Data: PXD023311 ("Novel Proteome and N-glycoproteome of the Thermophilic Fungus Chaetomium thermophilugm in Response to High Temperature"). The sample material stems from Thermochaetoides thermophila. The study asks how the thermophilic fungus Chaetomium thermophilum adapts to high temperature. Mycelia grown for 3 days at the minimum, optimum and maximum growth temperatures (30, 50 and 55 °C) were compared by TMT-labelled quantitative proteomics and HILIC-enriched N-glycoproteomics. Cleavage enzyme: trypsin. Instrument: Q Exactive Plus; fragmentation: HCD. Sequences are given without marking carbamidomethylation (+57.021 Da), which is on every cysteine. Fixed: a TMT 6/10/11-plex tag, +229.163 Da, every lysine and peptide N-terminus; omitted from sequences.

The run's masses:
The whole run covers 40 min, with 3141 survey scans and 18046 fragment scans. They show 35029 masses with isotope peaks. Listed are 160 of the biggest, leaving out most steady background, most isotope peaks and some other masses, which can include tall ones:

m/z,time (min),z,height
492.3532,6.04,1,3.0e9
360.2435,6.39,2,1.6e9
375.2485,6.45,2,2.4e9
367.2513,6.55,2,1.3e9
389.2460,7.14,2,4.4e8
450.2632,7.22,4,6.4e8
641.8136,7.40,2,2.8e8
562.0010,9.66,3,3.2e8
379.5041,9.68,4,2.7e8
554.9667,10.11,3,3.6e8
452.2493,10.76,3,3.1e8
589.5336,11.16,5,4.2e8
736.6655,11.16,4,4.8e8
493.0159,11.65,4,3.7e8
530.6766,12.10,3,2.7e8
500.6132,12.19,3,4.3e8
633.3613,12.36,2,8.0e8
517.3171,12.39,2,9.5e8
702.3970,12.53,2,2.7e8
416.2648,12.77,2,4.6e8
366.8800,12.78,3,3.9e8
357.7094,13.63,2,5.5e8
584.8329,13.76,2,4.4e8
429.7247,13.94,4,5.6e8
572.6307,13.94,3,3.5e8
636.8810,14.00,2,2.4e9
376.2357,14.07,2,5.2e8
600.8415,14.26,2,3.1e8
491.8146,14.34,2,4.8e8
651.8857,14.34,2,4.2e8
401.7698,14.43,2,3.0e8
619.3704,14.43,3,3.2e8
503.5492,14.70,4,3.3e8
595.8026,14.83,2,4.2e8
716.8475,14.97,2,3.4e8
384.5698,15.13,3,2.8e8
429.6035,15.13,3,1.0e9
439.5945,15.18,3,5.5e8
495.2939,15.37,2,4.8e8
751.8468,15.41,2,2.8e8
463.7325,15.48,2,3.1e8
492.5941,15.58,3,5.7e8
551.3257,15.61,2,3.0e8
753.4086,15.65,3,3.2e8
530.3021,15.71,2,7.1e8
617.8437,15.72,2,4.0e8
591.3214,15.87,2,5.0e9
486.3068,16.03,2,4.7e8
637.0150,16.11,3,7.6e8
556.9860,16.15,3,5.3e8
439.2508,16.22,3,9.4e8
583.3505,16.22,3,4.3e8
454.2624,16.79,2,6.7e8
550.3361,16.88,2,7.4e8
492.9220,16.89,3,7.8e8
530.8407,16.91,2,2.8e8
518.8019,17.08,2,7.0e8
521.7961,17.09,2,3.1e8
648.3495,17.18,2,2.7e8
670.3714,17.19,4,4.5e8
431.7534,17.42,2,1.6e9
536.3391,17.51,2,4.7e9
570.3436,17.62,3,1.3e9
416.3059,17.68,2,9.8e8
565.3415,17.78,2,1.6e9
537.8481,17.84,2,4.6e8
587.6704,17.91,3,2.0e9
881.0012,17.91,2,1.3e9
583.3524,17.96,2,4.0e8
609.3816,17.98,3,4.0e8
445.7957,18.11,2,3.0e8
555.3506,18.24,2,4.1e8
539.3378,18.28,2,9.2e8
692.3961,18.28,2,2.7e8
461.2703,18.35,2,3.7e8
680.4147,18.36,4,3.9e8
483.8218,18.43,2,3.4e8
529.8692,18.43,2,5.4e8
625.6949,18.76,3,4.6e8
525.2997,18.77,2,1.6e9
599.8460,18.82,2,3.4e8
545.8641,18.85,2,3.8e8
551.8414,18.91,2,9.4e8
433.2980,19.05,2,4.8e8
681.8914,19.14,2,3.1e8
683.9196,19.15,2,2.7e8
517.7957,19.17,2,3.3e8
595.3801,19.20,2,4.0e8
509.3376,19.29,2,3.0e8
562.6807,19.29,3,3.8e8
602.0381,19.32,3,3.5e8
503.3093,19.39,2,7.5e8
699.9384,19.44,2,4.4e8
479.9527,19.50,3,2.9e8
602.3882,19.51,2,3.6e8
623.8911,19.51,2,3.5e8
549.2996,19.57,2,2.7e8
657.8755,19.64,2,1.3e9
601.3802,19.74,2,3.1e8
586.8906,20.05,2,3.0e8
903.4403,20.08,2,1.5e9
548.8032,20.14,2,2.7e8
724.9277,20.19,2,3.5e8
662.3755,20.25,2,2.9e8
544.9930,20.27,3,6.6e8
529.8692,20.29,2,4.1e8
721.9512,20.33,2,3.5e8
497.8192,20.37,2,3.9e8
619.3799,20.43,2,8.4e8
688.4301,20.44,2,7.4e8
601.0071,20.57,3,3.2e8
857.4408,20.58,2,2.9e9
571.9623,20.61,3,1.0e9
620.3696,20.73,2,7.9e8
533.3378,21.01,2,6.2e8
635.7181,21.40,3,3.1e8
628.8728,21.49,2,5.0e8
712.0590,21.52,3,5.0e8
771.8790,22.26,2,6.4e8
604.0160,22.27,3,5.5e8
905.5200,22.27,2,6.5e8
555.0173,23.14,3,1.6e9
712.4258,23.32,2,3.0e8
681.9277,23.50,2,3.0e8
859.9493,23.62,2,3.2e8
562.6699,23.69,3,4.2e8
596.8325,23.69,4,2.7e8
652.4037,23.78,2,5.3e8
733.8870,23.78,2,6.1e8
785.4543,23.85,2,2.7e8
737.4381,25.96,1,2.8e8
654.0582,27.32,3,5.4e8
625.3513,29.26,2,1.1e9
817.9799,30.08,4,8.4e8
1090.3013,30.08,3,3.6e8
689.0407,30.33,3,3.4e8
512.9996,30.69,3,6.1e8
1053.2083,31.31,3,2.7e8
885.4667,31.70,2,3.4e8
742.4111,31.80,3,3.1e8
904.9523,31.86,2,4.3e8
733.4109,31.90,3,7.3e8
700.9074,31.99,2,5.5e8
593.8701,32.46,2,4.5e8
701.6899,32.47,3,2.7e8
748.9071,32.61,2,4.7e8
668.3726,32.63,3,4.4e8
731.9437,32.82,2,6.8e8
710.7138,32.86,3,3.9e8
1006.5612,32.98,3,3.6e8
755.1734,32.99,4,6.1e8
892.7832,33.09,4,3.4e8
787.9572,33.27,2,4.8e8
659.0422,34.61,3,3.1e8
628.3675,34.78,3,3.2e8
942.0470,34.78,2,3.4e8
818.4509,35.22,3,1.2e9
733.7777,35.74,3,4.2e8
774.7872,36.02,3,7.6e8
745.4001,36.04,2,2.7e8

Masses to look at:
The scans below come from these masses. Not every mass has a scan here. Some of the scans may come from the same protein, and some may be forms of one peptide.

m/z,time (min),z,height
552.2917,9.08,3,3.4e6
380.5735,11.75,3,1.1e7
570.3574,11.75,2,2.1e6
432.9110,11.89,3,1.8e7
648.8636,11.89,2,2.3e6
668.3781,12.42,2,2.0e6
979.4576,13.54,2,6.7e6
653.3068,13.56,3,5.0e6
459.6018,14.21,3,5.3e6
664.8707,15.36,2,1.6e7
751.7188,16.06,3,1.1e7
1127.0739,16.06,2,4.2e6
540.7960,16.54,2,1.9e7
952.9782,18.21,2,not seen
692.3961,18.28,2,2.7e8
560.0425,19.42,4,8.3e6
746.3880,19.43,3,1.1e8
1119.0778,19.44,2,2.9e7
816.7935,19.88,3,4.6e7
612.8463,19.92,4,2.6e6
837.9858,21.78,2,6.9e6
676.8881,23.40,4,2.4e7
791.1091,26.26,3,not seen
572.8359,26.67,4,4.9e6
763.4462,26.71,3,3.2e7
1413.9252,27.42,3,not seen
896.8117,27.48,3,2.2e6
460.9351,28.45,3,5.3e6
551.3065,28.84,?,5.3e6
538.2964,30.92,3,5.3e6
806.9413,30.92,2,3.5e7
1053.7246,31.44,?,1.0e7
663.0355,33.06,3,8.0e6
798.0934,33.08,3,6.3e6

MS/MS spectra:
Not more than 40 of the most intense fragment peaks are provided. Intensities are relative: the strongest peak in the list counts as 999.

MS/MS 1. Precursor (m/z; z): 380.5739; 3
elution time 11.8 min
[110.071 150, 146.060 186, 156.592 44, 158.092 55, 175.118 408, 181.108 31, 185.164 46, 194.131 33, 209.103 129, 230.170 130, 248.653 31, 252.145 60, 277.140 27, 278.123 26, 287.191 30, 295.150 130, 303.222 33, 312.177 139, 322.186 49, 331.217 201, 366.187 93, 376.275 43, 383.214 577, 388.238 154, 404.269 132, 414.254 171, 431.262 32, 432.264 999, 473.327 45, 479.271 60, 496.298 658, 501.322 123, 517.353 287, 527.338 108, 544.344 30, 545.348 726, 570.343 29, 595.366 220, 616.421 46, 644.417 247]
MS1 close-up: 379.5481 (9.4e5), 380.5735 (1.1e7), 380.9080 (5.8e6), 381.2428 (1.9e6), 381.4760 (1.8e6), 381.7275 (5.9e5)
What each peak is: 110.07 immonium H; 156.59 y2²⁺; 158.09 y1-NH3; 175.12 y1; 181.11 internal AH-CO; 209.10 internal AH; 230.17 cleaved tag; 248.65 y4²⁺; 295.15 y2-NH3; 303.22 a1; 312.18 y2; 322.19 internal IAH; 331.22 b1; 366.19 y3-NH3; 383.21 y3; 404.27 a2; 414.25 b2-H2O; 432.26 b2; 479.27 y4-NH3; 496.30 y4; 517.35 a3; 527.34 b3-H2O; 545.35 b3; 595.37 y5; 616.42 a4; 644.42 b4
Proposed sequence: TTIVIAHR, 99%

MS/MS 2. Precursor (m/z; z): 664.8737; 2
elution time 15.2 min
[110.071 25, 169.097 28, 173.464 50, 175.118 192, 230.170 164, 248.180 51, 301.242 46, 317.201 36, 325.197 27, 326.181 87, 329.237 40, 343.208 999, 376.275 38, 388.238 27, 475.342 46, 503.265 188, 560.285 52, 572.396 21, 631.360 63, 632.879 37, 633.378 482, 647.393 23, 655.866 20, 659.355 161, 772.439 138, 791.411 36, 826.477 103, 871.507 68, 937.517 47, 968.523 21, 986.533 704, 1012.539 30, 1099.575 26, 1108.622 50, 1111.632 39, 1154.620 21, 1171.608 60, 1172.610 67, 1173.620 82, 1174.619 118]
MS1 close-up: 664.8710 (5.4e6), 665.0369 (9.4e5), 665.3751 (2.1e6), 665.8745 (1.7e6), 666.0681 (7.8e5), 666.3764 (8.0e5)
What each peak is: 169.10 internal PA; 175.12 y1; 230.17 cleaved tag; 317.20 b1; 325.20 y3-H2O; 326.18 y3-NH3; 343.21 y3; 388.24 b2; 503.27 b3; 560.29 b4; 631.36 a5; 655.87 parent-H2O²⁺; 659.36 b5; 772.44 b6; 826.48 y8; 871.51 b7; 968.52 b8-H2O; 986.53 b8; 1012.54 y10; 1154.62 b10
Proposed sequence: SADGVIVDPAR, 99%

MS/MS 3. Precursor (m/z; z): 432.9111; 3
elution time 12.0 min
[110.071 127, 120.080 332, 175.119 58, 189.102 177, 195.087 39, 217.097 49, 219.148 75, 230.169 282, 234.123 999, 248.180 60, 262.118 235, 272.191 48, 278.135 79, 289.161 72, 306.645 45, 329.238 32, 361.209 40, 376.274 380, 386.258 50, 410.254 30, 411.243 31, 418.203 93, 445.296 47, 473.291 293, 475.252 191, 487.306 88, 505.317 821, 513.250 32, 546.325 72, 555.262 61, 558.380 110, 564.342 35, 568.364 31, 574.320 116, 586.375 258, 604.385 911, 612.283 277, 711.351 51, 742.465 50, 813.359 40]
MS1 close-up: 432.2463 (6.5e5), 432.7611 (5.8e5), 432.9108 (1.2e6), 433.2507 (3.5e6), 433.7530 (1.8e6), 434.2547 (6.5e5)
What each peak is: 110.07 immonium H; 175.12 y1; 230.17 cleaved tag; 278.14 y4²⁺; 289.16 y2; 306.65 y5²⁺; 329.24 b1; 386.26 b2; 418.20 y3; 445.30 a3; 473.29 b3; 555.26 y4; 558.38 a4; 568.36 b4-H2O; 586.38 b4; 612.28 y5; 711.35 y6; 742.47 b6
Proposed sequence: VGSLVGHENR, 99%

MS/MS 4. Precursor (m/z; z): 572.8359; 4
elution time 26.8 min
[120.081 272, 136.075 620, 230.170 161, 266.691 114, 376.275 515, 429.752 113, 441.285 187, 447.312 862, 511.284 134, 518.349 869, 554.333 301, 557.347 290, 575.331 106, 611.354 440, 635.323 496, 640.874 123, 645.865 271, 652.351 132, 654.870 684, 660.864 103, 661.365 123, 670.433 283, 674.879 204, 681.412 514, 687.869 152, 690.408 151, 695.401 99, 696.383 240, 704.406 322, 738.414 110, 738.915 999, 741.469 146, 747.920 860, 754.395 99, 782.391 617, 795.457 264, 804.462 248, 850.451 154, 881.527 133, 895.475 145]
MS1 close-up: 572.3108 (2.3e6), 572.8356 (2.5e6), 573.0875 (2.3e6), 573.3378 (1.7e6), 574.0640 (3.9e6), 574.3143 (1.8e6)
What each peak is: 120.08 immonium F; 136.08 immonium Y; 230.17 cleaved tag; 376.28 y1; 441.29 b3²⁺; 447.31 y2; 518.35 y3; 554.33 b5²⁺; 611.35 b6²⁺; 645.87 b7-H2O²⁺; 654.87 b7²⁺; 681.41 y4; 695.40 b8-H2O²⁺; 704.41 b8²⁺; 738.92 b9-H2O²⁺; 747.92 b9²⁺; 795.46 b10-H2O²⁺; 804.46 b10²⁺; 881.53 y6
Proposed sequence: FKFPENSVSLYAAK, 99%
Likely also present: VLDLASGQAMQVAAHDAPIR (4+, m/z 573.81): 557.35 b3; 670.43 b4; 741.47 b5; 850.45 y8

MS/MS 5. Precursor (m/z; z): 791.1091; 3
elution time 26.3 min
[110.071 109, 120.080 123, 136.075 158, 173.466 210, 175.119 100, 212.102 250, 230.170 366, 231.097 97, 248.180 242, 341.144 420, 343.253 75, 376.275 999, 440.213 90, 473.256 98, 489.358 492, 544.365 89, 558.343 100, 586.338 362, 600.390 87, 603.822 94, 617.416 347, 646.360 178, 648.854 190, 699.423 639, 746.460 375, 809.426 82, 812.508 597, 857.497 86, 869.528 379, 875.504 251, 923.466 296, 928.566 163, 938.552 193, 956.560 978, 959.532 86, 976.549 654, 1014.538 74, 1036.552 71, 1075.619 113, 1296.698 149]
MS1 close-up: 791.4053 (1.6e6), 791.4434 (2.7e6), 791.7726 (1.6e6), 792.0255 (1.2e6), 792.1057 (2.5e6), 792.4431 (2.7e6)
What each peak is: 212.10 internal PN; 230.17 cleaved tag; 231.10 internal TE; 341.14 internal PNE; 376.28 y1; 440.21 internal PNEV; 473.26 b2; 489.36 y2; 558.34 a3; 586.34 b3; 600.39 y3-NH3; 617.42 y3; 699.42 b4; 746.46 y4; 812.51 b5; 857.50 y5-H2O; 869.53 b6; 875.50 y5; 928.57 a7; 938.55 b7-H2O; 956.56 b7; 959.53 y6-NH3; 976.55 y6; 1075.62 y7; 1296.70 b10
Proposed sequence: ENILLGSPNEVTEEQIK, 99%

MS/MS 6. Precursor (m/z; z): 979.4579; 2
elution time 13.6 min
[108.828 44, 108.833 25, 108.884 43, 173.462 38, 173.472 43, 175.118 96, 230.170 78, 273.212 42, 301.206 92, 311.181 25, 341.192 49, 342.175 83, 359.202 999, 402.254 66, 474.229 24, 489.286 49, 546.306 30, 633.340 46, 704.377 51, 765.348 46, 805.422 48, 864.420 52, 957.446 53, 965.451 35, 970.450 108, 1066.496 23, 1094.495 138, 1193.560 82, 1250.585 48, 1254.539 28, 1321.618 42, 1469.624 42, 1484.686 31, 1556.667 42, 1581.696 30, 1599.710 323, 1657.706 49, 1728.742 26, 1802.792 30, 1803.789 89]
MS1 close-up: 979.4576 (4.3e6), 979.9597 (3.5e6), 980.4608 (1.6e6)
What each peak is: 175.12 y1; 230.17 cleaved tag; 273.21 a1; 301.21 b1; 341.19 y3-H2O; 342.18 y3-NH3; 359.20 y3; 402.25 b2; 474.23 y4; 489.29 b3; 546.31 b4; 633.34 b5; 704.38 b6; 765.35 y7; 805.42 b7; 864.42 y8; 965.45 b8; 970.45 parent-H2O²⁺; 1066.50 a9; 1094.50 b9; 1193.56 b10; 1250.59 b11; 1254.54 y11; 1321.62 b12; 1469.62 y14; 1484.69 b13; 1556.67 y15; 1581.70 b14-H2O; 1599.71 b14; 1657.71 y16
Proposed sequence: ATSGSATCEVGAYDPSR, 99%

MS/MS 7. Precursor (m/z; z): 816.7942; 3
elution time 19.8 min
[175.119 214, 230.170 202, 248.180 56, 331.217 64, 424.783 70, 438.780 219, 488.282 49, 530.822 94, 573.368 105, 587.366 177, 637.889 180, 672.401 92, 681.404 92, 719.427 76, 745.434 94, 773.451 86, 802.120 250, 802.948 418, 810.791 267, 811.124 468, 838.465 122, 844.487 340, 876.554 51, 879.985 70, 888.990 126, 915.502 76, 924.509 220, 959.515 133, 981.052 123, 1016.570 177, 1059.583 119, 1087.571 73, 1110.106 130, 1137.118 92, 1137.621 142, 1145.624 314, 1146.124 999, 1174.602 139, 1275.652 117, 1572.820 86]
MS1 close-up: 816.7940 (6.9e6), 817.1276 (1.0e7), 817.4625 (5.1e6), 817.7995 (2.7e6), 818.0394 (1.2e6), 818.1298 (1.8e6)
What each peak is: 175.12 y1; 230.17 cleaved tag; 331.22 b1; 438.78 b4²⁺; 488.28 y4; 530.82 b6²⁺; 587.37 b7²⁺; 637.89 b8²⁺; 672.40 y6; 681.40 b9²⁺; 745.43 b10²⁺; 773.45 y7; 802.95 b11²⁺; 810.79 parent-H2O³⁺; 811.12 parent-NH3³⁺; 838.47 b12²⁺; 844.49 y8; 876.55 b4; 879.99 b13-H2O²⁺; 888.99 b13²⁺; 915.50 b14-H2O²⁺; 924.51 b14²⁺; 959.52 y9; 981.05 b15²⁺; 1016.57 b16²⁺; 1059.58 y18²⁺; 1087.57 y10; 1137.62 b18²⁺; 1174.60 y11; 1275.65 y12; 1572.82 y15
Proposed sequence: TSTKPSLTSQDATALALER, 99%

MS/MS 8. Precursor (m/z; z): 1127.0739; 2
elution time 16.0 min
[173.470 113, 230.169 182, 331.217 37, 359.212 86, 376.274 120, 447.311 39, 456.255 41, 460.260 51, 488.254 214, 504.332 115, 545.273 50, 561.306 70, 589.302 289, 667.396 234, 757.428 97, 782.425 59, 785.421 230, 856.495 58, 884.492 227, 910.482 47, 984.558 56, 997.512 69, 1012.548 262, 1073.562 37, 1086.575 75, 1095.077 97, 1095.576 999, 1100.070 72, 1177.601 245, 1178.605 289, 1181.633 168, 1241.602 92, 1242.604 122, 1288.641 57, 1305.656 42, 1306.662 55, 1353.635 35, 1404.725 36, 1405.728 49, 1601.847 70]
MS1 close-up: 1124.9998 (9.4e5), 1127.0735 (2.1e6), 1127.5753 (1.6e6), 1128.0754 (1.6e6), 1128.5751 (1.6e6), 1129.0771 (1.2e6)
What each peak is: 230.17 cleaved tag; 331.22 a1; 359.21 b1; 376.27 y1; 447.31 y2; 460.26 a2; 488.25 b2; 504.33 y3; 561.31 a3; 589.30 b3; 667.40 y4; 757.43 a5; 782.43 y5; 785.42 b5; 856.50 a6; 884.49 b6; 910.48 y6; 984.56 a7; 997.51 y7; 1012.55 b7; 1095.08 parent-CH4SO²⁺; 1177.60 y9-CH4SO; 1178.61 y9-CH4SO 13C; 1241.60 y9; 1242.60 y9 13C; 1305.66 y10-CH4SO; 1306.66 y10-CH4SO 13C; 1404.73 y11-CH4SO; 1405.73 y11-CH4SO 13C
Proposed sequence: EETPVVQPM[+15.9949]SQDYGAK, 99%

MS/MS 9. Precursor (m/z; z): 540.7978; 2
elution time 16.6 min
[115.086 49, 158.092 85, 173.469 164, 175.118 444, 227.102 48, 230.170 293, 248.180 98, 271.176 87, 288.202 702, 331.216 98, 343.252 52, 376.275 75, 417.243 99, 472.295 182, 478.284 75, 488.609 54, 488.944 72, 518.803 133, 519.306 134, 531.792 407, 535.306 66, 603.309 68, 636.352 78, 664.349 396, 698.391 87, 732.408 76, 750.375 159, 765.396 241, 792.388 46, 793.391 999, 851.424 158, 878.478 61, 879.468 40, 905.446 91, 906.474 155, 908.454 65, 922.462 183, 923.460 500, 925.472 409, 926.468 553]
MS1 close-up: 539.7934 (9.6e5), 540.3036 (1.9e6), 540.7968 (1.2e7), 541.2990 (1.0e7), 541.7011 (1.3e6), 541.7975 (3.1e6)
What each peak is: 158.09 y1-NH3; 175.12 y1; 230.17 cleaved tag; 271.18 y2-NH3; 288.20 y2; 331.22 b1; 417.24 y3; 478.28 b2; 531.79 parent-H2O²⁺; 535.31 b3; 603.31 y5; 636.35 a4; 664.35 b4; 750.38 y6; 765.40 a5; 793.39 b5; 878.48 a6; 906.47 b6
Proposed sequence: TFGEEIR, 99%

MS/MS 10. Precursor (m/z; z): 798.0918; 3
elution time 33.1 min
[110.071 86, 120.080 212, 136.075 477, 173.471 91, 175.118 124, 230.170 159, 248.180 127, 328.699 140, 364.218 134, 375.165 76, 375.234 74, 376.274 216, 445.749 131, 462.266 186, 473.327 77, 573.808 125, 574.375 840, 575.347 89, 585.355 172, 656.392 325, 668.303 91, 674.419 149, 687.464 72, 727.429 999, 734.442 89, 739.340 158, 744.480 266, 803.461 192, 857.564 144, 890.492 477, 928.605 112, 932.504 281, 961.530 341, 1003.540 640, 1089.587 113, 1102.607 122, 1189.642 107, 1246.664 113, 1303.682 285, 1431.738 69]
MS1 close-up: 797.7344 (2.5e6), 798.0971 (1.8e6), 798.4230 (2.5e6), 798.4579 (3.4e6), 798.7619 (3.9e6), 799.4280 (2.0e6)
What each peak is: 136.08 immonium Y; 175.12 y1; 230.17 cleaved tag; 375.23 y3; 462.27 y4; 575.35 y5; 585.36 b3; 656.39 b4; 674.42 y6; 727.43 b5; 803.46 y7; 890.49 b6; 932.50 y8; 961.53 b7; 1003.54 y9; 1089.59 b8; 1102.61 y10; 1189.64 y11; 1246.66 y12; 1303.68 y13; 1431.74 y14
Proposed sequence: QNIAAYAQGGSVAEEVISSIR, 99%

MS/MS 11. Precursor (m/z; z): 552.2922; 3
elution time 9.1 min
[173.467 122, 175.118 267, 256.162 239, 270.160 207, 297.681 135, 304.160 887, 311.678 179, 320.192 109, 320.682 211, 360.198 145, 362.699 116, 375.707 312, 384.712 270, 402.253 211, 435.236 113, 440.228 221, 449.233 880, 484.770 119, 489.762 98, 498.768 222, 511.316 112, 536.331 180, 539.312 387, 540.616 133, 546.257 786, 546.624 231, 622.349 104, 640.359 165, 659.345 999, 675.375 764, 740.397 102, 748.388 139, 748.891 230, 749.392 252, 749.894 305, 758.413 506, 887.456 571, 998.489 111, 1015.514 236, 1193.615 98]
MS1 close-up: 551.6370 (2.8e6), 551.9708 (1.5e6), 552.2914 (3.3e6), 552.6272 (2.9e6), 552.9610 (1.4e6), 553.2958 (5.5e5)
What each peak is: 175.12 y1; 270.16 b3²⁺; 311.68 b4-H2O²⁺; 320.68 b4²⁺; 360.20 y3; 375.71 b5-H2O²⁺; 384.71 b5²⁺; 402.25 b2; 440.23 b6-H2O²⁺; 449.23 b6²⁺; 489.76 b7-H2O²⁺; 498.77 b7²⁺; 511.32 a3; 539.31 b3; 546.26 y5; 622.35 b4-H2O; 640.36 b4; 659.35 y6; 740.40 y7-H2O; 758.41 y7; 887.46 y8; 998.49 y9-NH3; 1015.51 y9
Proposed sequence: ATHTQEVLGEQGR, 99%

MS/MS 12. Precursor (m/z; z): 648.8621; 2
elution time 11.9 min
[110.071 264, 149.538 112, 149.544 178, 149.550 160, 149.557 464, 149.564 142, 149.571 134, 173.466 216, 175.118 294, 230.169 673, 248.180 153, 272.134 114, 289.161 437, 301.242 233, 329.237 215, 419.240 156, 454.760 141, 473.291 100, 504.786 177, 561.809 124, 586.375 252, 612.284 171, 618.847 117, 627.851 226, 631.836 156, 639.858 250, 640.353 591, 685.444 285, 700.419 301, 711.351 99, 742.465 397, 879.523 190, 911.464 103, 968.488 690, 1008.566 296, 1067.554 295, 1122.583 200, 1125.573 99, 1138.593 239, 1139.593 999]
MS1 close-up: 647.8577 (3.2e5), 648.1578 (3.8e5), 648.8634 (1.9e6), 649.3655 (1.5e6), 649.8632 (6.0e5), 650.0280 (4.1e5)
The same neutral mass as scan 3, at another charge and at about the same time. Recurring here: scan 3's b1, b3, b4, b6, y1, y2, y5 and y6.
What each peak is: 110.07 immonium H; 175.12 y1; 230.17 cleaved tag; 272.13 y2-NH3; 289.16 y2; 301.24 a1; 329.24 b1; 473.29 b3; 504.79 b8²⁺; 561.81 b9²⁺; 586.38 b4; 612.28 y5; 639.86 parent-H2O²⁺; 640.35 parent-NH3²⁺; 685.44 b5; 711.35 y6; 742.47 b6; 879.52 b7; 911.46 y8; 968.49 y9; 1008.57 b8
Proposed sequence: VGSLVGHENR, 99%

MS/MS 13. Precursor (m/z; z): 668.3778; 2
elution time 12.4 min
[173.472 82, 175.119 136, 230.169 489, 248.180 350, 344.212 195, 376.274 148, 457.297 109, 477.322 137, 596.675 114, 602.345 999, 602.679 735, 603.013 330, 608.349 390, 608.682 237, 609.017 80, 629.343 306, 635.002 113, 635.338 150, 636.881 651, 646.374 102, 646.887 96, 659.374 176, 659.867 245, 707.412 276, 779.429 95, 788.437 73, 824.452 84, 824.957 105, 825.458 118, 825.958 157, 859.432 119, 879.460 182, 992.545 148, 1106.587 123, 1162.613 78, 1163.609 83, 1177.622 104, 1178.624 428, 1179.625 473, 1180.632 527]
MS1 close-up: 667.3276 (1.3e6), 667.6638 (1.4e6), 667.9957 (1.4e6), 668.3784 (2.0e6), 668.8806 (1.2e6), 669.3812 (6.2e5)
What each peak is: 230.17 cleaved tag; 344.21 b1; 376.27 y1; 457.30 b2; 477.32 y2; 629.34 b4; 659.37 parent-H2O²⁺; 659.87 parent-NH3²⁺; 707.41 y4; 859.43 b6; 879.46 y6; 992.55 y7
Proposed sequence: NLGDTETK, 99%

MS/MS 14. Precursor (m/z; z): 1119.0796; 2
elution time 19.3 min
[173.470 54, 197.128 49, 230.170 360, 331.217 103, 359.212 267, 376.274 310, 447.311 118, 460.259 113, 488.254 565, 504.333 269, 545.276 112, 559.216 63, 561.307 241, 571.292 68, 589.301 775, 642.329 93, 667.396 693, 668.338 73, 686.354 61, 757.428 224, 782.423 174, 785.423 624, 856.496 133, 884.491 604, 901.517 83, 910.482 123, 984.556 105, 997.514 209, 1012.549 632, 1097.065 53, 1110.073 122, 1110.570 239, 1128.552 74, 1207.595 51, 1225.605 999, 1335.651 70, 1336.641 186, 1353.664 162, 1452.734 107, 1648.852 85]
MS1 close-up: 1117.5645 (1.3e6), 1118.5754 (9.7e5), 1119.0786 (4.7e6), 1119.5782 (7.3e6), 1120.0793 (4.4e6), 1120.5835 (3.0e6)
Compared with scan 8, the neutral mass is about 15.99 Da lighter. The peaks in common include scan 8's b7, y1, y2, y3, y4, y5, y6 and y7. Shifted by that mass: scan 8's y9 to 1225.61.
What each peak is: 197.13 internal PV; 230.17 cleaved tag; 331.22 a1; 359.21 b1; 376.27 y1; 447.31 y2; 460.26 a2; 488.25 b2; 504.33 y3; 559.22 internal PMSQD; 561.31 a3; 571.29 b3-H2O; 589.30 b3; 667.40 y4; 668.34 b4-H2O; 686.35 b4; 757.43 a5; 782.42 y5; 785.42 b5; 856.50 a6; 884.49 b6; 910.48 y6; 984.56 a7; 997.51 y7; 1012.55 b7; 1110.07 parent-H2O²⁺; 1110.57 parent-NH3²⁺; 1128.55 y8; 1207.60 y9-H2O; 1225.61 y9; 1335.65 y10-H2O; 1336.64 y10-NH3; 1353.66 y10; 1452.73 y11; 1648.85 y13
Proposed sequence: EETPVVQPMSQDYGAK, 99%

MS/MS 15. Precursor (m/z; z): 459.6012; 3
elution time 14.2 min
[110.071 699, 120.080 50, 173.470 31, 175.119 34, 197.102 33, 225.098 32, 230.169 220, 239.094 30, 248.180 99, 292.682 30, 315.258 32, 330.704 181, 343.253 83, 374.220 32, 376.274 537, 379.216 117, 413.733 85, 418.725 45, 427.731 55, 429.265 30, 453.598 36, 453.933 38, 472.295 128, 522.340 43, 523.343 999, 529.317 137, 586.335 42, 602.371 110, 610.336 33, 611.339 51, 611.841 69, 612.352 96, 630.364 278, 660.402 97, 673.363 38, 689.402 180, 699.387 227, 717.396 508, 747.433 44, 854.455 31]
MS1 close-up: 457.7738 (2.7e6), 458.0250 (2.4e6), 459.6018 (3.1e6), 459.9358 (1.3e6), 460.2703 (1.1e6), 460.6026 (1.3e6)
What each peak is: 110.07 immonium H; 120.08 immonium F; 197.10 internal SH-CO; 225.10 internal SH; 230.17 cleaved tag; 315.26 a1; 330.70 y3²⁺; 343.25 b1; 374.22 y4²⁺; 376.27 y1; 418.73 b6-H2O²⁺; 427.73 b6²⁺; 453.60 parent-H2O³⁺; 453.93 parent-H2O³⁺ 13C; 472.30 b2; 523.34 y2; 529.32 b3; 602.37 a4; 612.35 b4-H2O; 630.36 b4; 660.40 y3; 689.40 a5; 699.39 b5-H2O; 717.40 b5; 747.43 y4; 854.46 b6
Proposed sequence: LEGTSHFK, 99%

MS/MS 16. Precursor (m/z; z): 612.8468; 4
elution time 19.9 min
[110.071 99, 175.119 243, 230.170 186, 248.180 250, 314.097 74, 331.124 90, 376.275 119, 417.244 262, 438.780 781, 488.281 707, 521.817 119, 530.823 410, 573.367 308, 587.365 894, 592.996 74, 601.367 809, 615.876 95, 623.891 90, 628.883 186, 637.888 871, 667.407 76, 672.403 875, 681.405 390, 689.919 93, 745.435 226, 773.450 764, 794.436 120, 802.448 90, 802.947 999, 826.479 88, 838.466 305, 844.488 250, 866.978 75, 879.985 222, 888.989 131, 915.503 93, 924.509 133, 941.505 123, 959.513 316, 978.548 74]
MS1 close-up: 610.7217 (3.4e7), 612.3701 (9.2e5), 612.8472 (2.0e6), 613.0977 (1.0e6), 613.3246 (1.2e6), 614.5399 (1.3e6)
The same neutral mass as scan 7, in a different charge state and at about the same time. Recurring here: that scan's b13²⁺, b14²⁺, y1, y4, y6, y7, y8 and y9.
What each peak is: 175.12 y1; 230.17 cleaved tag; 331.12 internal SQD; 417.24 y3; 438.78 b4²⁺; 488.28 y4; 521.82 b6-H2O²⁺; 530.82 b6²⁺; 587.37 b7²⁺; 601.37 y5; 628.88 b8-H2O²⁺; 637.89 b8²⁺; 672.40 y6; 681.41 b9²⁺; 745.44 b10²⁺; 773.45 y7; 794.44 b11-NH3²⁺; 802.95 b11²⁺; 826.48 y8-H2O; 838.47 b12²⁺; 844.49 y8; 879.99 b13-H2O²⁺; 888.99 b13²⁺; 915.50 b14-H2O²⁺; 924.51 b14²⁺; 941.51 y9-H2O; 959.51 y9
Proposed sequence: TSTKPSLTSQDATALALER, 99%

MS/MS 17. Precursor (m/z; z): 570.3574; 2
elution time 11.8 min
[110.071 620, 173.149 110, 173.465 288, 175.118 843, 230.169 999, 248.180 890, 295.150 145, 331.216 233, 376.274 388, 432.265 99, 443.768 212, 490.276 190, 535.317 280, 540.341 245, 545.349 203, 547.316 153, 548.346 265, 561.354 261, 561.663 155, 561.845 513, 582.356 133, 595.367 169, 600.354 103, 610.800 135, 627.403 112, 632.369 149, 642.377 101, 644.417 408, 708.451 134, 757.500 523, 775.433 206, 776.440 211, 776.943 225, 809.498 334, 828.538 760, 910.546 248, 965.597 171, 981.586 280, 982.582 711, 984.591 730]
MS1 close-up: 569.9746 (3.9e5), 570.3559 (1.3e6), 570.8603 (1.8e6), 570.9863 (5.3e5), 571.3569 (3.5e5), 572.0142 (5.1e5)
Same neutral mass as scan 1, at another charge and at about the same time. Shared peaks include scan 1's b1, b2, b3, b4, y1 and y5.
What each peak is: 110.07 immonium H; 175.12 y1; 230.17 cleaved tag; 295.15 y2-NH3; 331.22 b1; 432.27 b2; 545.35 b3; 561.35 parent-H2O²⁺; 561.85 parent-NH3²⁺; 595.37 y5; 644.42 b4; 708.45 y6; 757.50 b5; 809.50 y7; 828.54 b6; 965.60 b7
Proposed sequence: TTIVIAHR, 99%

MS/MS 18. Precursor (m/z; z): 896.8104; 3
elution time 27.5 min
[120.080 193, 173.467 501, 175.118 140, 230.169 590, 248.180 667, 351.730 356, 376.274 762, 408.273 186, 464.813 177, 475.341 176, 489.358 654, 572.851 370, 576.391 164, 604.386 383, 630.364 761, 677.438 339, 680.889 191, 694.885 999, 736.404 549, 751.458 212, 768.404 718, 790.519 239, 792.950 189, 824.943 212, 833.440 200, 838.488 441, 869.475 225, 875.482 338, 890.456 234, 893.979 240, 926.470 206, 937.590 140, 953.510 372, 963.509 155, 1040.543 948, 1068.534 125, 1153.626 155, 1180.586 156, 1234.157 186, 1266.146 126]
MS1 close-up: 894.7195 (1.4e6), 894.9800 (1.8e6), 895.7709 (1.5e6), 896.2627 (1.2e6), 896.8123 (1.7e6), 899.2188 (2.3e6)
What each peak is: 120.08 immonium F; 230.17 cleaved tag; 351.73 b2²⁺; 376.27 y1; 408.27 b3²⁺; 464.81 b4²⁺; 489.36 y2; 572.85 b6²⁺; 604.39 y3; 630.36 b7²⁺; 694.89 b8²⁺; 751.46 y4; 768.40 b9²⁺; 824.94 b10²⁺; 838.49 y5; 875.48 parent-CH4SO³⁺; 953.51 y6; 1040.54 y7; 1153.63 y8
Proposed sequence: KDIITDDEM[+15.9949]ISDSFDLK, 99%

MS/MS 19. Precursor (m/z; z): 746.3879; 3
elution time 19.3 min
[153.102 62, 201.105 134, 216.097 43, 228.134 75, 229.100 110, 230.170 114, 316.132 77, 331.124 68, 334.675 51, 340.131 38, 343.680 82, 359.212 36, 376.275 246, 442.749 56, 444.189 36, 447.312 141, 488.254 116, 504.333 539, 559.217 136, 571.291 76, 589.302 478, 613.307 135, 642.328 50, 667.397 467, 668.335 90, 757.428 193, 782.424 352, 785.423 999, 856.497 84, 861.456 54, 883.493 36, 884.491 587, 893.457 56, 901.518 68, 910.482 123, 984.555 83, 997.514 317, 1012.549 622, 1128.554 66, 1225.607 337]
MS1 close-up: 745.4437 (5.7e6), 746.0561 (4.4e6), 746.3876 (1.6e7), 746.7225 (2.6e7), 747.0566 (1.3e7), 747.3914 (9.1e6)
The same neutral mass as scan 14, in a different charge state and at about the same time. Recurring here: scan 14's y2, y3, y4, y5, y6, y7, y8 and y9.
What each peak is: 201.11 internal PM-CO; 216.10 internal SQ; 228.13 internal VQ; 229.10 internal PM; 230.17 cleaved tag; 316.13 internal PMS; 331.12 internal SQD; 359.21 b1; 376.28 y1; 444.19 internal QPMS; 447.31 y2; 488.25 b2; 504.33 y3; 559.22 internal PMSQD; 571.29 b3-H2O; 589.30 b3; 613.31 y9²⁺; 667.40 y4; 757.43 a5; 782.42 y5; 785.42 b5; 856.50 a6; 884.49 b6; 893.46 y6-NH3; 910.48 y6; 984.56 a7; 997.51 y7; 1012.55 b7; 1128.55 y8; 1225.61 y9
Proposed sequence: EETPVVQPMSQDYGAK, 99%

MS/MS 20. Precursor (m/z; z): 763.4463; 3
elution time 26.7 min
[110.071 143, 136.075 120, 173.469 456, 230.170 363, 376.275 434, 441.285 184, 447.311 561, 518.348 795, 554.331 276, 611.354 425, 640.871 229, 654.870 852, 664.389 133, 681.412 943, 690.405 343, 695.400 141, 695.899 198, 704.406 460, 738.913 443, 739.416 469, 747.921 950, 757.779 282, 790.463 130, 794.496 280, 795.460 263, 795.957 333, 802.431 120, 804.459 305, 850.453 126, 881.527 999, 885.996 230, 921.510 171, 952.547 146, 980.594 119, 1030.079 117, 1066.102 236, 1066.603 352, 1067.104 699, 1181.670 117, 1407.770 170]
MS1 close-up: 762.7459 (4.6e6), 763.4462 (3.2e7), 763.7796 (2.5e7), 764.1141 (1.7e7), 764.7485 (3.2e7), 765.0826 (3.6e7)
Same neutral mass as scan 4, at another charge and at about the same time. The peaks in common include that scan's b8²⁺, b9²⁺, b10²⁺, y1, y2, y3, y4 and y6.
What each peak is: 136.08 immonium Y; 230.17 cleaved tag; 376.28 y1; 441.29 b3²⁺; 447.31 y2; 518.35 y3; 554.33 b5²⁺; 611.35 b6²⁺; 654.87 b7²⁺; 664.39 y4-NH3; 681.41 y4; 695.40 b8-H2O²⁺; 695.90 b8-H2O²⁺ 13C; 704.41 b8²⁺; 738.91 b9-H2O²⁺; 739.42 b9-H2O²⁺ 13C; 747.92 b9²⁺; 794.50 y5; 795.46 b10-H2O²⁺; 795.96 b10-H2O²⁺ 13C; 804.46 b10²⁺; 881.53 y6; 886.00 b11²⁺; 921.51 b12²⁺; 980.59 y7; 1181.67 y9; 1407.77 y11
Proposed sequence: FKFPENSVSLYAAK, 99%

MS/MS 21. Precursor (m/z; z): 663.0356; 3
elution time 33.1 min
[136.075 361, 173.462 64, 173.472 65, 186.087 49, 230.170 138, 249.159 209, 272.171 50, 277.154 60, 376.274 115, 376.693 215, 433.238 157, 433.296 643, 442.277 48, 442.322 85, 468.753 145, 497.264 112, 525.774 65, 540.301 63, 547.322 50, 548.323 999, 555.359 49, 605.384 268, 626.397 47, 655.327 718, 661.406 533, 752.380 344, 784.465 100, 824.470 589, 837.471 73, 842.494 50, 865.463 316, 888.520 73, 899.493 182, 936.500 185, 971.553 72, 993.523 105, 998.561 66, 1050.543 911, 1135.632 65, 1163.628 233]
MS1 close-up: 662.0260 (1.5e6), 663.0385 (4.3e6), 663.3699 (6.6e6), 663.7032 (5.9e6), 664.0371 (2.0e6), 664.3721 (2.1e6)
What each peak is: 136.08 immonium Y; 186.09 internal AGG; 230.17 cleaved tag; 249.16 internal IY-CO; 277.15 internal IY; 376.27 y1; 433.30 y2; 540.30 b2; 548.32 y3; 655.33 b3; 661.41 y4; 752.38 b4; 824.47 y5; 837.47 a5; 865.46 b5; 936.50 b6; 993.52 b7; 1050.54 b8; 1135.63 a9; 1163.63 b9
Proposed sequence: FYDPLAGGIYIDGK, 99%

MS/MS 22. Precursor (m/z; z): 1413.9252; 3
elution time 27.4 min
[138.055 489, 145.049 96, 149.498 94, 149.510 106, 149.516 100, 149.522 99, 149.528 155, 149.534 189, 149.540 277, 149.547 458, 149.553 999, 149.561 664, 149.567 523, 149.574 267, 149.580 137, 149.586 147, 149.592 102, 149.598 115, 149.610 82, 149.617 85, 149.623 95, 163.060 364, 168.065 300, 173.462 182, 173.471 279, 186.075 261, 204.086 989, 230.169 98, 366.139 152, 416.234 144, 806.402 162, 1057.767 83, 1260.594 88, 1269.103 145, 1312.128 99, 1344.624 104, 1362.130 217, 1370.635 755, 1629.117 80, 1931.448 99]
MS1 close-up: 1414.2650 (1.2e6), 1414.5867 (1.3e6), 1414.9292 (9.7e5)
What each peak is: nothing assigned
Proposed sequence: none found

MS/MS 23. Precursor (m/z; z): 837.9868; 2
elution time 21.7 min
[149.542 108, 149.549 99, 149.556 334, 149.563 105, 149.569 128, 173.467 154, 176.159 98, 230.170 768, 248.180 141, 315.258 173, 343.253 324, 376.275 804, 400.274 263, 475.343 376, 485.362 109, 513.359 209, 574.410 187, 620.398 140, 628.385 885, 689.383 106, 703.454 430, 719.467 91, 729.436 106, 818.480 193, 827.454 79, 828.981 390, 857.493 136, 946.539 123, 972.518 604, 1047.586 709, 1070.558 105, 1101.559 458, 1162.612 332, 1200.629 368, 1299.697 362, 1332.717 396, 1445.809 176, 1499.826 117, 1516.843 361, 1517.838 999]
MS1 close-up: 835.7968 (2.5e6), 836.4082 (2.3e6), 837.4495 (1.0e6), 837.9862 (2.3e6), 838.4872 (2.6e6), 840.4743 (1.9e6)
What each peak is: 230.17 cleaved tag; 315.26 a1; 343.25 b1; 376.28 y1; 400.27 b2; 475.34 y2; 485.36 a3; 513.36 b3; 574.41 y3; 628.39 b4; 703.45 y4; 729.44 b5; 818.48 y5; 828.98 parent-H2O²⁺; 857.49 b6; 946.54 y6; 972.52 b7; 1047.59 y7; 1101.56 b8; 1162.61 y8; 1200.63 b9; 1299.70 b10; 1332.72 y10
Proposed sequence: LGIDTQDEVVK, 99%

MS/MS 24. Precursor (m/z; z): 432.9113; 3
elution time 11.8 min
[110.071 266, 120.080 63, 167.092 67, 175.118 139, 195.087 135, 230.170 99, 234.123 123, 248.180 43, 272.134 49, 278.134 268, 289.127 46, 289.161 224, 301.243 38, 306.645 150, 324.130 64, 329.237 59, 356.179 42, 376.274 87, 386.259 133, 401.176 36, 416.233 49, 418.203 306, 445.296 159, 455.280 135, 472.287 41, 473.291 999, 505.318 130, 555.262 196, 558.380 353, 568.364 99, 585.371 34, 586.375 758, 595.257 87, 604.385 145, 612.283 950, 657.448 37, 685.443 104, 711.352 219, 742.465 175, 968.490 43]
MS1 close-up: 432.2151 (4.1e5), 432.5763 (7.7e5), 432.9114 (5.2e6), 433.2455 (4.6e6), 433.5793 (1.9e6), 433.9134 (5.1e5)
Same precursor as scan 3 and at about the same time. Recurring here: scan 3's y1, y2, y3, y4, y4²⁺, y5, y5²⁺ and y6.
What each peak is: 110.07 immonium H; 167.09 internal GH-CO; 175.12 y1; 195.09 internal GH; 230.17 cleaved tag; 272.13 y2-NH3; 278.13 y4²⁺; 289.16 y2; 301.24 a1; 306.65 y5²⁺; 324.13 internal GHE; 329.24 b1; 356.18 y6²⁺; 386.26 b2; 401.18 y3-NH3; 418.20 y3; 445.30 a3; 455.28 b3-H2O; 473.29 b3; 555.26 y4; 558.38 a4; 568.36 b4-H2O; 586.38 b4; 595.26 y5-NH3; 612.28 y5; 657.45 a5; 685.44 b5; 711.35 y6; 742.47 b6; 968.49 y9
Proposed sequence: VGSLVGHENR, 99%

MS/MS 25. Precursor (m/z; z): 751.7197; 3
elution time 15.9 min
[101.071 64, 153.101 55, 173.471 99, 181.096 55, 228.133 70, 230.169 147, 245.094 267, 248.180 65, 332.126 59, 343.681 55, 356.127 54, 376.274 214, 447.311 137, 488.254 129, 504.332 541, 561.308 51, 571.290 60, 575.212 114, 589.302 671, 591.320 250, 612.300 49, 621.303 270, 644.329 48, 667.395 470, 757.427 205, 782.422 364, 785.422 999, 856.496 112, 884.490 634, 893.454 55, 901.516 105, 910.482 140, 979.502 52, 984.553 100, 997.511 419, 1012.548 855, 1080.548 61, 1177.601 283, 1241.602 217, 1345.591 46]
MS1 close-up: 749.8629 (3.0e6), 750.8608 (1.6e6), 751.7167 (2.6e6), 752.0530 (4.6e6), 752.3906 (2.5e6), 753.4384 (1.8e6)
The same neutral mass as scan 8, in a different charge state and at about the same time. The peaks in common include scan 8's y1, y2, y3, y4, y5, y6, y7 and y9.
What each peak is: 101.07 immonium Q; 228.13 internal VQ; 230.17 cleaved tag; 245.09 internal PM[+15.9949]; 332.13 internal PM[+15.9949]S; 376.27 y1; 447.31 y2; 488.25 b2; 504.33 y3; 561.31 a3; 571.29 b3-H2O; 575.21 internal PM[+15.9949]SQD; 589.30 b3; 612.30 y9-H2O²⁺; 621.30 y9²⁺; 667.40 y4; 757.43 a5; 782.42 y5; 785.42 b5; 856.50 a6; 884.49 b6; 893.45 y6-NH3; 910.48 y6; 979.50 y7-H2O; 984.55 a7; 997.51 y7; 1012.55 b7; 1080.55 y8-CH4SO; 1177.60 y9-CH4SO; 1241.60 y9
Proposed sequence: EETPVVQPM[+15.9949]SQDYGAK, 99%

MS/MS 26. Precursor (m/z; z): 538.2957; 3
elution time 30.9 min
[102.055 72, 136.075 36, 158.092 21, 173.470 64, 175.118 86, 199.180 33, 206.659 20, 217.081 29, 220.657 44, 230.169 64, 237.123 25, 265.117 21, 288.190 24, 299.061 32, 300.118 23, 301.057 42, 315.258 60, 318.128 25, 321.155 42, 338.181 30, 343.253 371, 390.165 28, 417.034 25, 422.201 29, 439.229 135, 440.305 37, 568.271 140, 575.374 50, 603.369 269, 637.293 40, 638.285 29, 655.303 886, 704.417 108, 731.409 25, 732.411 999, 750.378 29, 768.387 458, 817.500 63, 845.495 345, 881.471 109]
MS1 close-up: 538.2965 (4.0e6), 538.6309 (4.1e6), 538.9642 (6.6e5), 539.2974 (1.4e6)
What each peak is: 102.06 immonium E; 136.08 immonium Y; 158.09 y1-NH3; 175.12 y1; 217.08 internal SE; 230.17 cleaved tag; 237.12 internal TY-CO; 265.12 internal TY; 300.12 internal SET-H2O; 315.26 a1; 318.13 internal SET; 321.16 y2-NH3; 338.18 y2; 343.25 b1; 390.17 internal PYE; 422.20 y3-NH3; 439.23 y3; 440.31 b2; 568.27 y4; 575.37 a3; 603.37 b3; 637.29 y5-H2O; 655.30 y5; 704.42 a4; 732.41 b4; 750.38 y6-H2O; 768.39 y6; 817.50 a5; 845.50 b5; 881.47 y7
Proposed sequence: LPYEIISETYR, 99%

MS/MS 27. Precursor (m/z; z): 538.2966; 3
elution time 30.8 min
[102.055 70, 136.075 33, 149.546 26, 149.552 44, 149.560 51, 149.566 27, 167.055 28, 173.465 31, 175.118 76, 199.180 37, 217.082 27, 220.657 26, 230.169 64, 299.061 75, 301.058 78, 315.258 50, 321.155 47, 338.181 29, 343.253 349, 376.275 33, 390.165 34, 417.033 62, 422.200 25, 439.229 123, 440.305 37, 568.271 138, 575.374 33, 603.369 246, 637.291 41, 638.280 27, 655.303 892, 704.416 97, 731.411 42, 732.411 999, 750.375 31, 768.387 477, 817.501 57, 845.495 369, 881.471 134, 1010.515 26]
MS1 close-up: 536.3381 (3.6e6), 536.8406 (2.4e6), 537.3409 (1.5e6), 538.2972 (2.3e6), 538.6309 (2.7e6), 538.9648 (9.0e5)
The same precursor as scan 26 and at about the same time. Recurring here: that scan's b5, y1, y2, y3, y4, y5, y6 and y7.
What each peak is: 102.06 immonium E; 136.08 immonium Y; 175.12 y1; 217.08 internal SE; 230.17 cleaved tag; 315.26 a1; 321.16 y2-NH3; 338.18 y2; 343.25 b1; 390.17 internal PYE; 422.20 y3-NH3; 439.23 y3; 440.31 b2; 568.27 y4; 575.37 a3; 603.37 b3; 637.29 y5-H2O; 638.28 y5-NH3; 655.30 y5; 704.42 a4; 732.41 b4; 750.38 y6-H2O; 768.39 y6; 817.50 a5; 845.50 b5; 881.47 y7; 1010.52 y8
Proposed sequence: LPYEIISETYR, 99%

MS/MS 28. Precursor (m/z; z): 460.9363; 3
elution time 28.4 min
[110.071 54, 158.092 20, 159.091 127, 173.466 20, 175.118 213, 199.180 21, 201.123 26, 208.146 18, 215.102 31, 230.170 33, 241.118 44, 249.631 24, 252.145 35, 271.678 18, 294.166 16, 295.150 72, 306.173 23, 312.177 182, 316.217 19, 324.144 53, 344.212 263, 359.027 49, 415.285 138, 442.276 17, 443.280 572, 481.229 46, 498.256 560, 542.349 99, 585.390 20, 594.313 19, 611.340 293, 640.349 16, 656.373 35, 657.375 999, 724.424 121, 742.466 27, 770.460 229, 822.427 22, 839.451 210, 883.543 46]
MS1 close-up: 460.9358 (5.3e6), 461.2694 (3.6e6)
What each peak is: nothing assigned
Proposed sequence: unassigned

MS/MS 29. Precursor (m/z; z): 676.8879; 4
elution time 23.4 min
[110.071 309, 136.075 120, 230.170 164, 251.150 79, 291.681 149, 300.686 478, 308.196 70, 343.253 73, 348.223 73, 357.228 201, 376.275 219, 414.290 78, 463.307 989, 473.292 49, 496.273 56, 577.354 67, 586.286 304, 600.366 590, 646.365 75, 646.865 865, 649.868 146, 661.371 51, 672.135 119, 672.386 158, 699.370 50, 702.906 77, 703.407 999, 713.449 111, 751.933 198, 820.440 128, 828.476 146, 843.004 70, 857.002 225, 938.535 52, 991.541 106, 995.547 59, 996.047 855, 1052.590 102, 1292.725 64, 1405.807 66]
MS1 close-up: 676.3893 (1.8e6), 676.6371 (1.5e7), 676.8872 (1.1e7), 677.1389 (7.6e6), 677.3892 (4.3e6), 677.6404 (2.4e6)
What each peak is: 110.07 immonium H; 136.08 immonium Y; 230.17 cleaved tag; 251.15 internal IH; 291.68 y3-H2O²⁺; 300.69 y3²⁺; 308.20 internal LPP; 343.25 b1; 348.22 y4-H2O²⁺; 357.23 y4²⁺; 376.28 y1; 414.29 b2; 463.31 y2; 473.29 internal DK; 496.27 y6²⁺; 577.35 b3; 586.29 internal PPIYD; 600.37 y3; 646.87 b7²⁺; 649.87 y9²⁺; 672.14 parent-H2O⁴⁺; 672.39 parent-NH3⁴⁺; 699.37 internal PPIYDI; 703.41 b8²⁺; 713.45 y4; 751.93 b9²⁺; 820.44 b5; 828.48 y5; 857.00 b11²⁺; 938.54 b12²⁺; 991.54 y6; 996.05 b13²⁺; 1052.59 b14²⁺; 1292.73 b7; 1405.81 b8
Proposed sequence: IAYQDKDLPPIYDIHSK picked at isotope +1, 99%

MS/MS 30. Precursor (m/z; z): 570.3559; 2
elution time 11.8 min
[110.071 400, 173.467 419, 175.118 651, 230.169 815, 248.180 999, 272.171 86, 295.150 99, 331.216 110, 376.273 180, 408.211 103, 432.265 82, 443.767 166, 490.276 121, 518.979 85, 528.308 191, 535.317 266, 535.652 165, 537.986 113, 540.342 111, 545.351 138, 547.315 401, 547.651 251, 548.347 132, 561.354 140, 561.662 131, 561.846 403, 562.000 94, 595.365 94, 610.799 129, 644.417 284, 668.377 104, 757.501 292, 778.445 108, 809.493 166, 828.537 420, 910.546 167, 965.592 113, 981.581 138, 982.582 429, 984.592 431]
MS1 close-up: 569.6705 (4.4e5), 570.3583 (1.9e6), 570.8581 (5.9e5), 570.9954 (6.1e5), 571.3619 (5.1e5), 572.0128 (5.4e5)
Same neutral mass as scan 1, in a different charge state and at about the same time. Shared peaks include that scan's b1, b2, b3, b4, y1 and y5.
What each peak is: 110.07 immonium H; 175.12 y1; 230.17 cleaved tag; 295.15 y2-NH3; 331.22 b1; 432.27 b2; 545.35 b3; 561.35 parent-H2O²⁺; 561.85 parent-NH3²⁺; 595.37 y5; 644.42 b4; 757.50 b5; 809.49 y7; 828.54 b6; 965.59 b7
Proposed sequence: TTIVIAHR, 99%

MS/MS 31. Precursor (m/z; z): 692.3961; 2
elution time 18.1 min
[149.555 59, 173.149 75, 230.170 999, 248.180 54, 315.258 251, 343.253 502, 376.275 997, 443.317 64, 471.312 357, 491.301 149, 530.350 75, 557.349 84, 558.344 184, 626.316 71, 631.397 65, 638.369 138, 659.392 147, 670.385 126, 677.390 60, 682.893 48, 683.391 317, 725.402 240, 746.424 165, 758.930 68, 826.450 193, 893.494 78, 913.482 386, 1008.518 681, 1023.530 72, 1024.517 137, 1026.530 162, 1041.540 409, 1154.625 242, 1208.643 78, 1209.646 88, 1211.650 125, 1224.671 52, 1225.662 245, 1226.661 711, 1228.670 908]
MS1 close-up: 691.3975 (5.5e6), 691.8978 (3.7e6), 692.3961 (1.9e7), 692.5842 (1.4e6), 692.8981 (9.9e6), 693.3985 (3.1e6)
What each peak is: 230.17 cleaved tag; 315.26 a1; 343.25 b1; 376.28 y1; 443.32 a2; 471.31 b2; 491.30 y2; 530.35 a3; 558.34 b3; 631.40 a4; 638.37 y3; 659.39 b4; 683.39 parent-H2O²⁺; 725.40 y4; 746.42 b5; 826.45 y5; 893.49 b6; 913.48 y6; 1008.52 b7; 1023.53 y7-H2O; 1024.52 y7-NH3; 1041.54 y7
Proposed sequence: LQSTSFDK, 99%

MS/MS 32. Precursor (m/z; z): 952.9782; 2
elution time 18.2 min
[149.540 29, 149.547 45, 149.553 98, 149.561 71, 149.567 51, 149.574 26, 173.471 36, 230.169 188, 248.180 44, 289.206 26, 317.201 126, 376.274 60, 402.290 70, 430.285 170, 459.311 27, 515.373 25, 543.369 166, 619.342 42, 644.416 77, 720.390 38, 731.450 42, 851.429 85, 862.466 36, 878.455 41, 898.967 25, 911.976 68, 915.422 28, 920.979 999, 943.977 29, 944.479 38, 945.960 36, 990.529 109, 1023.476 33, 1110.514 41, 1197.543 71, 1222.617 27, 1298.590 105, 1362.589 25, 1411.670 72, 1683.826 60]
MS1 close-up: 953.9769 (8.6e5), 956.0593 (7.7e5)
What each peak is: 230.17 cleaved tag; 289.21 a1; 317.20 b1; 376.27 y1; 402.29 a2; 430.29 b2; 459.31 y2-CH4SO; 515.37 a3; 543.37 b3; 619.34 y3-CH4SO; 644.42 b4; 720.39 y4-CH4SO; 731.45 b5; 851.43 y5-CH4SO; 915.42 y5; 920.98 parent-CH4SO²⁺; 943.98 parent-H2O²⁺; 944.48 parent-H2O²⁺ 13C; 990.53 b8; 1023.48 y7-CH4SO; 1110.51 y8-CH4SO; 1197.54 y9-CH4SO; 1222.62 b10; 1298.59 y10-CH4SO; 1362.59 y10; 1411.67 y11-CH4SO
Proposed sequence: SIITSSGDMTCM[+15.9949]K, 90%; alternatively SIITSSGDM[+15.9949]TCMK, 5%

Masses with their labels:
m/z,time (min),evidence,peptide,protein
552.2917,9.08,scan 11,ATHTQEVLGEQGR,40S ribosomal protein S3 (G0S6I7)
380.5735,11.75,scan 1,TTIVIAHR,Mating factor A secretion protein STE6-like protein (G0S617)
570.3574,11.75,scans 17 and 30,TTIVIAHR,Mating factor A secretion protein STE6-like protein (G0S617)
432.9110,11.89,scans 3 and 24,VGSLVGHENR,G protein beta subunit-like protein (G0S6L1)
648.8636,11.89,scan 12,VGSLVGHENR,G protein beta subunit-like protein (G0S6L1)
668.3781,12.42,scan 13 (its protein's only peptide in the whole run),NLGDTETK,Putative ubiquitin-protein (G0SHP6) (rests on one peptide)
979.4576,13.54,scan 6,ATSGSATCEVGAYDPSR,Peptidase A1 domain-containing protein (G0S3I8)
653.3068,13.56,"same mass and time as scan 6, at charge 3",ATSGSATCEVGAYDPSR,Peptidase A1 domain-containing protein (G0S3I8)
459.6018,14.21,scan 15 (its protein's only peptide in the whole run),LEGTSHFK,UBA domain-containing protein (G0SG67) (rests on one peptide)
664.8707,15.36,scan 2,SADGVIVDPAR,Reductase-like protein (G0SDF3)
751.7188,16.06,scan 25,EETPVVQPM[+15.9949]SQDYGAK,40S ribosomal protein S3 (G0S6I7)
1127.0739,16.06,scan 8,EETPVVQPM[+15.9949]SQDYGAK,40S ribosomal protein S3 (G0S6I7)
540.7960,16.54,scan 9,TFGEEIR,Reductase-like protein (G0SDF3)
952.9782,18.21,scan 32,SIITSSGDMTCM[+15.9949]K (site uncertain),G protein beta subunit-like protein (G0S6L1)
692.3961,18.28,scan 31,LQSTSFDK,Translationally-controlled tumor protein homolog (G0SHH3)
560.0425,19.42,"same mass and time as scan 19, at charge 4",EETPVVQPMSQDYGAK,40S ribosomal protein S3 (G0S6I7)
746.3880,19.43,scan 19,EETPVVQPMSQDYGAK,40S ribosomal protein S3 (G0S6I7)
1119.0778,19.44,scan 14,EETPVVQPMSQDYGAK,40S ribosomal protein S3 (G0S6I7)
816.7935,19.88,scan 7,TSTKPSLTSQDATALALER,GST N-terminal domain-containing protein (G0SDI5)
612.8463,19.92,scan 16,TSTKPSLTSQDATALALER,GST N-terminal domain-containing protein (G0SDI5)
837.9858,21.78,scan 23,LGIDTQDEVVK,GST N-terminal domain-containing protein (G0SDI5)
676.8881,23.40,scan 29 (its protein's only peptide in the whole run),IAYQDKDLPPIYDIHSK picked at isotope +1,ATP-dependent RNA helicase (G0S5I5) (rests on one peptide)
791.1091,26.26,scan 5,ENILLGSPNEVTEEQIK,Mating factor A secretion protein STE6-like protein (G0S617)
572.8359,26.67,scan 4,FKFPENSVSLYAAK,40S ribosomal protein S3 (G0S6I7)
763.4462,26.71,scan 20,FKFPENSVSLYAAK,40S ribosomal protein S3 (G0S6I7)
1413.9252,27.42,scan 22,unknown,-
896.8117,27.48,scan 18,KDIITDDEM[+15.9949]ISDSFDLK,Translationally-controlled tumor protein homolog (G0SHH3)
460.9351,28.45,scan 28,unknown,-
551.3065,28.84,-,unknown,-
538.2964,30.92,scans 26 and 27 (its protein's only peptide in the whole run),LPYEIISETYR,ATP-dependent RNA helicase (G0S5I5) (rests on one peptide)
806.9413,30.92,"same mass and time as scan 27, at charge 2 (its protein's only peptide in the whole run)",LPYEIISETYR,ATP-dependent RNA helicase (G0S5I5) (rests on one peptide)
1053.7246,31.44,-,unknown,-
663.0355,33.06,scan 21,FYDPLAGGIYIDGK,Mating factor A secretion protein STE6-like protein (G0S617)
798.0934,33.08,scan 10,QNIAAYAQGGSVAEEVISSIR,Mating factor A secretion protein STE6-like protein (G0S617)

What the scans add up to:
- Scans 1, 5, 10, 17, 21 and 30: 4 peptides of Mating factor A secretion protein STE6-like protein (CTHT_0025690, G0S617, Chaetomium thermophilum). These scans cover residues 288-308, 636-643, 1159-1172 and 1202-1218 of its 1351 residues.
- Scans 2 and 9: 2 peptides of Reductase-like protein (CTHT_0051580, G0SDF3, Chaetomium thermophilum). These scans cover residues 146-156 and 220-226 of its 272 residues.
- Scans 3, 12, 24 and 32: 2 peptides of G protein beta subunit-like protein (CTHT_0026600, G0S6L1, Chaetomium thermophilum). These scans cover residues 173-185 and 323-332 of its 359 residues.
- Scans 4, 8, 11, 14, 19, 20 and 25: 3 peptides of 40S ribosomal protein S3 (CTHT_0026360, G0S6I7, Chaetomium thermophilum). These scans cover residues 55-67, 80-93 and 218-233 of its 254 residues.
- Scans 7, 16 and 23: 2 peptides of GST N-terminal domain-containing protein (CTHT_0051910, G0SDI5, Chaetomium thermophilum). These scans cover residues 124-142 and 324-334 of its 397 residues.
- Scans 18 and 31: 2 peptides of Translationally-controlled tumor protein homolog (CTHT_0070020, G0SHH3, Chaetomium thermophilum). These scans cover residues 5-21 and 74-81 of its 170 residues.
- Scans 26, 27 and 29: 2 peptides of ATP-dependent RNA helicase (CTHT_0033080, G0S5I5, Chaetomium thermophilum). These scans cover residues 374-390 and 513-523 of its 632 residues.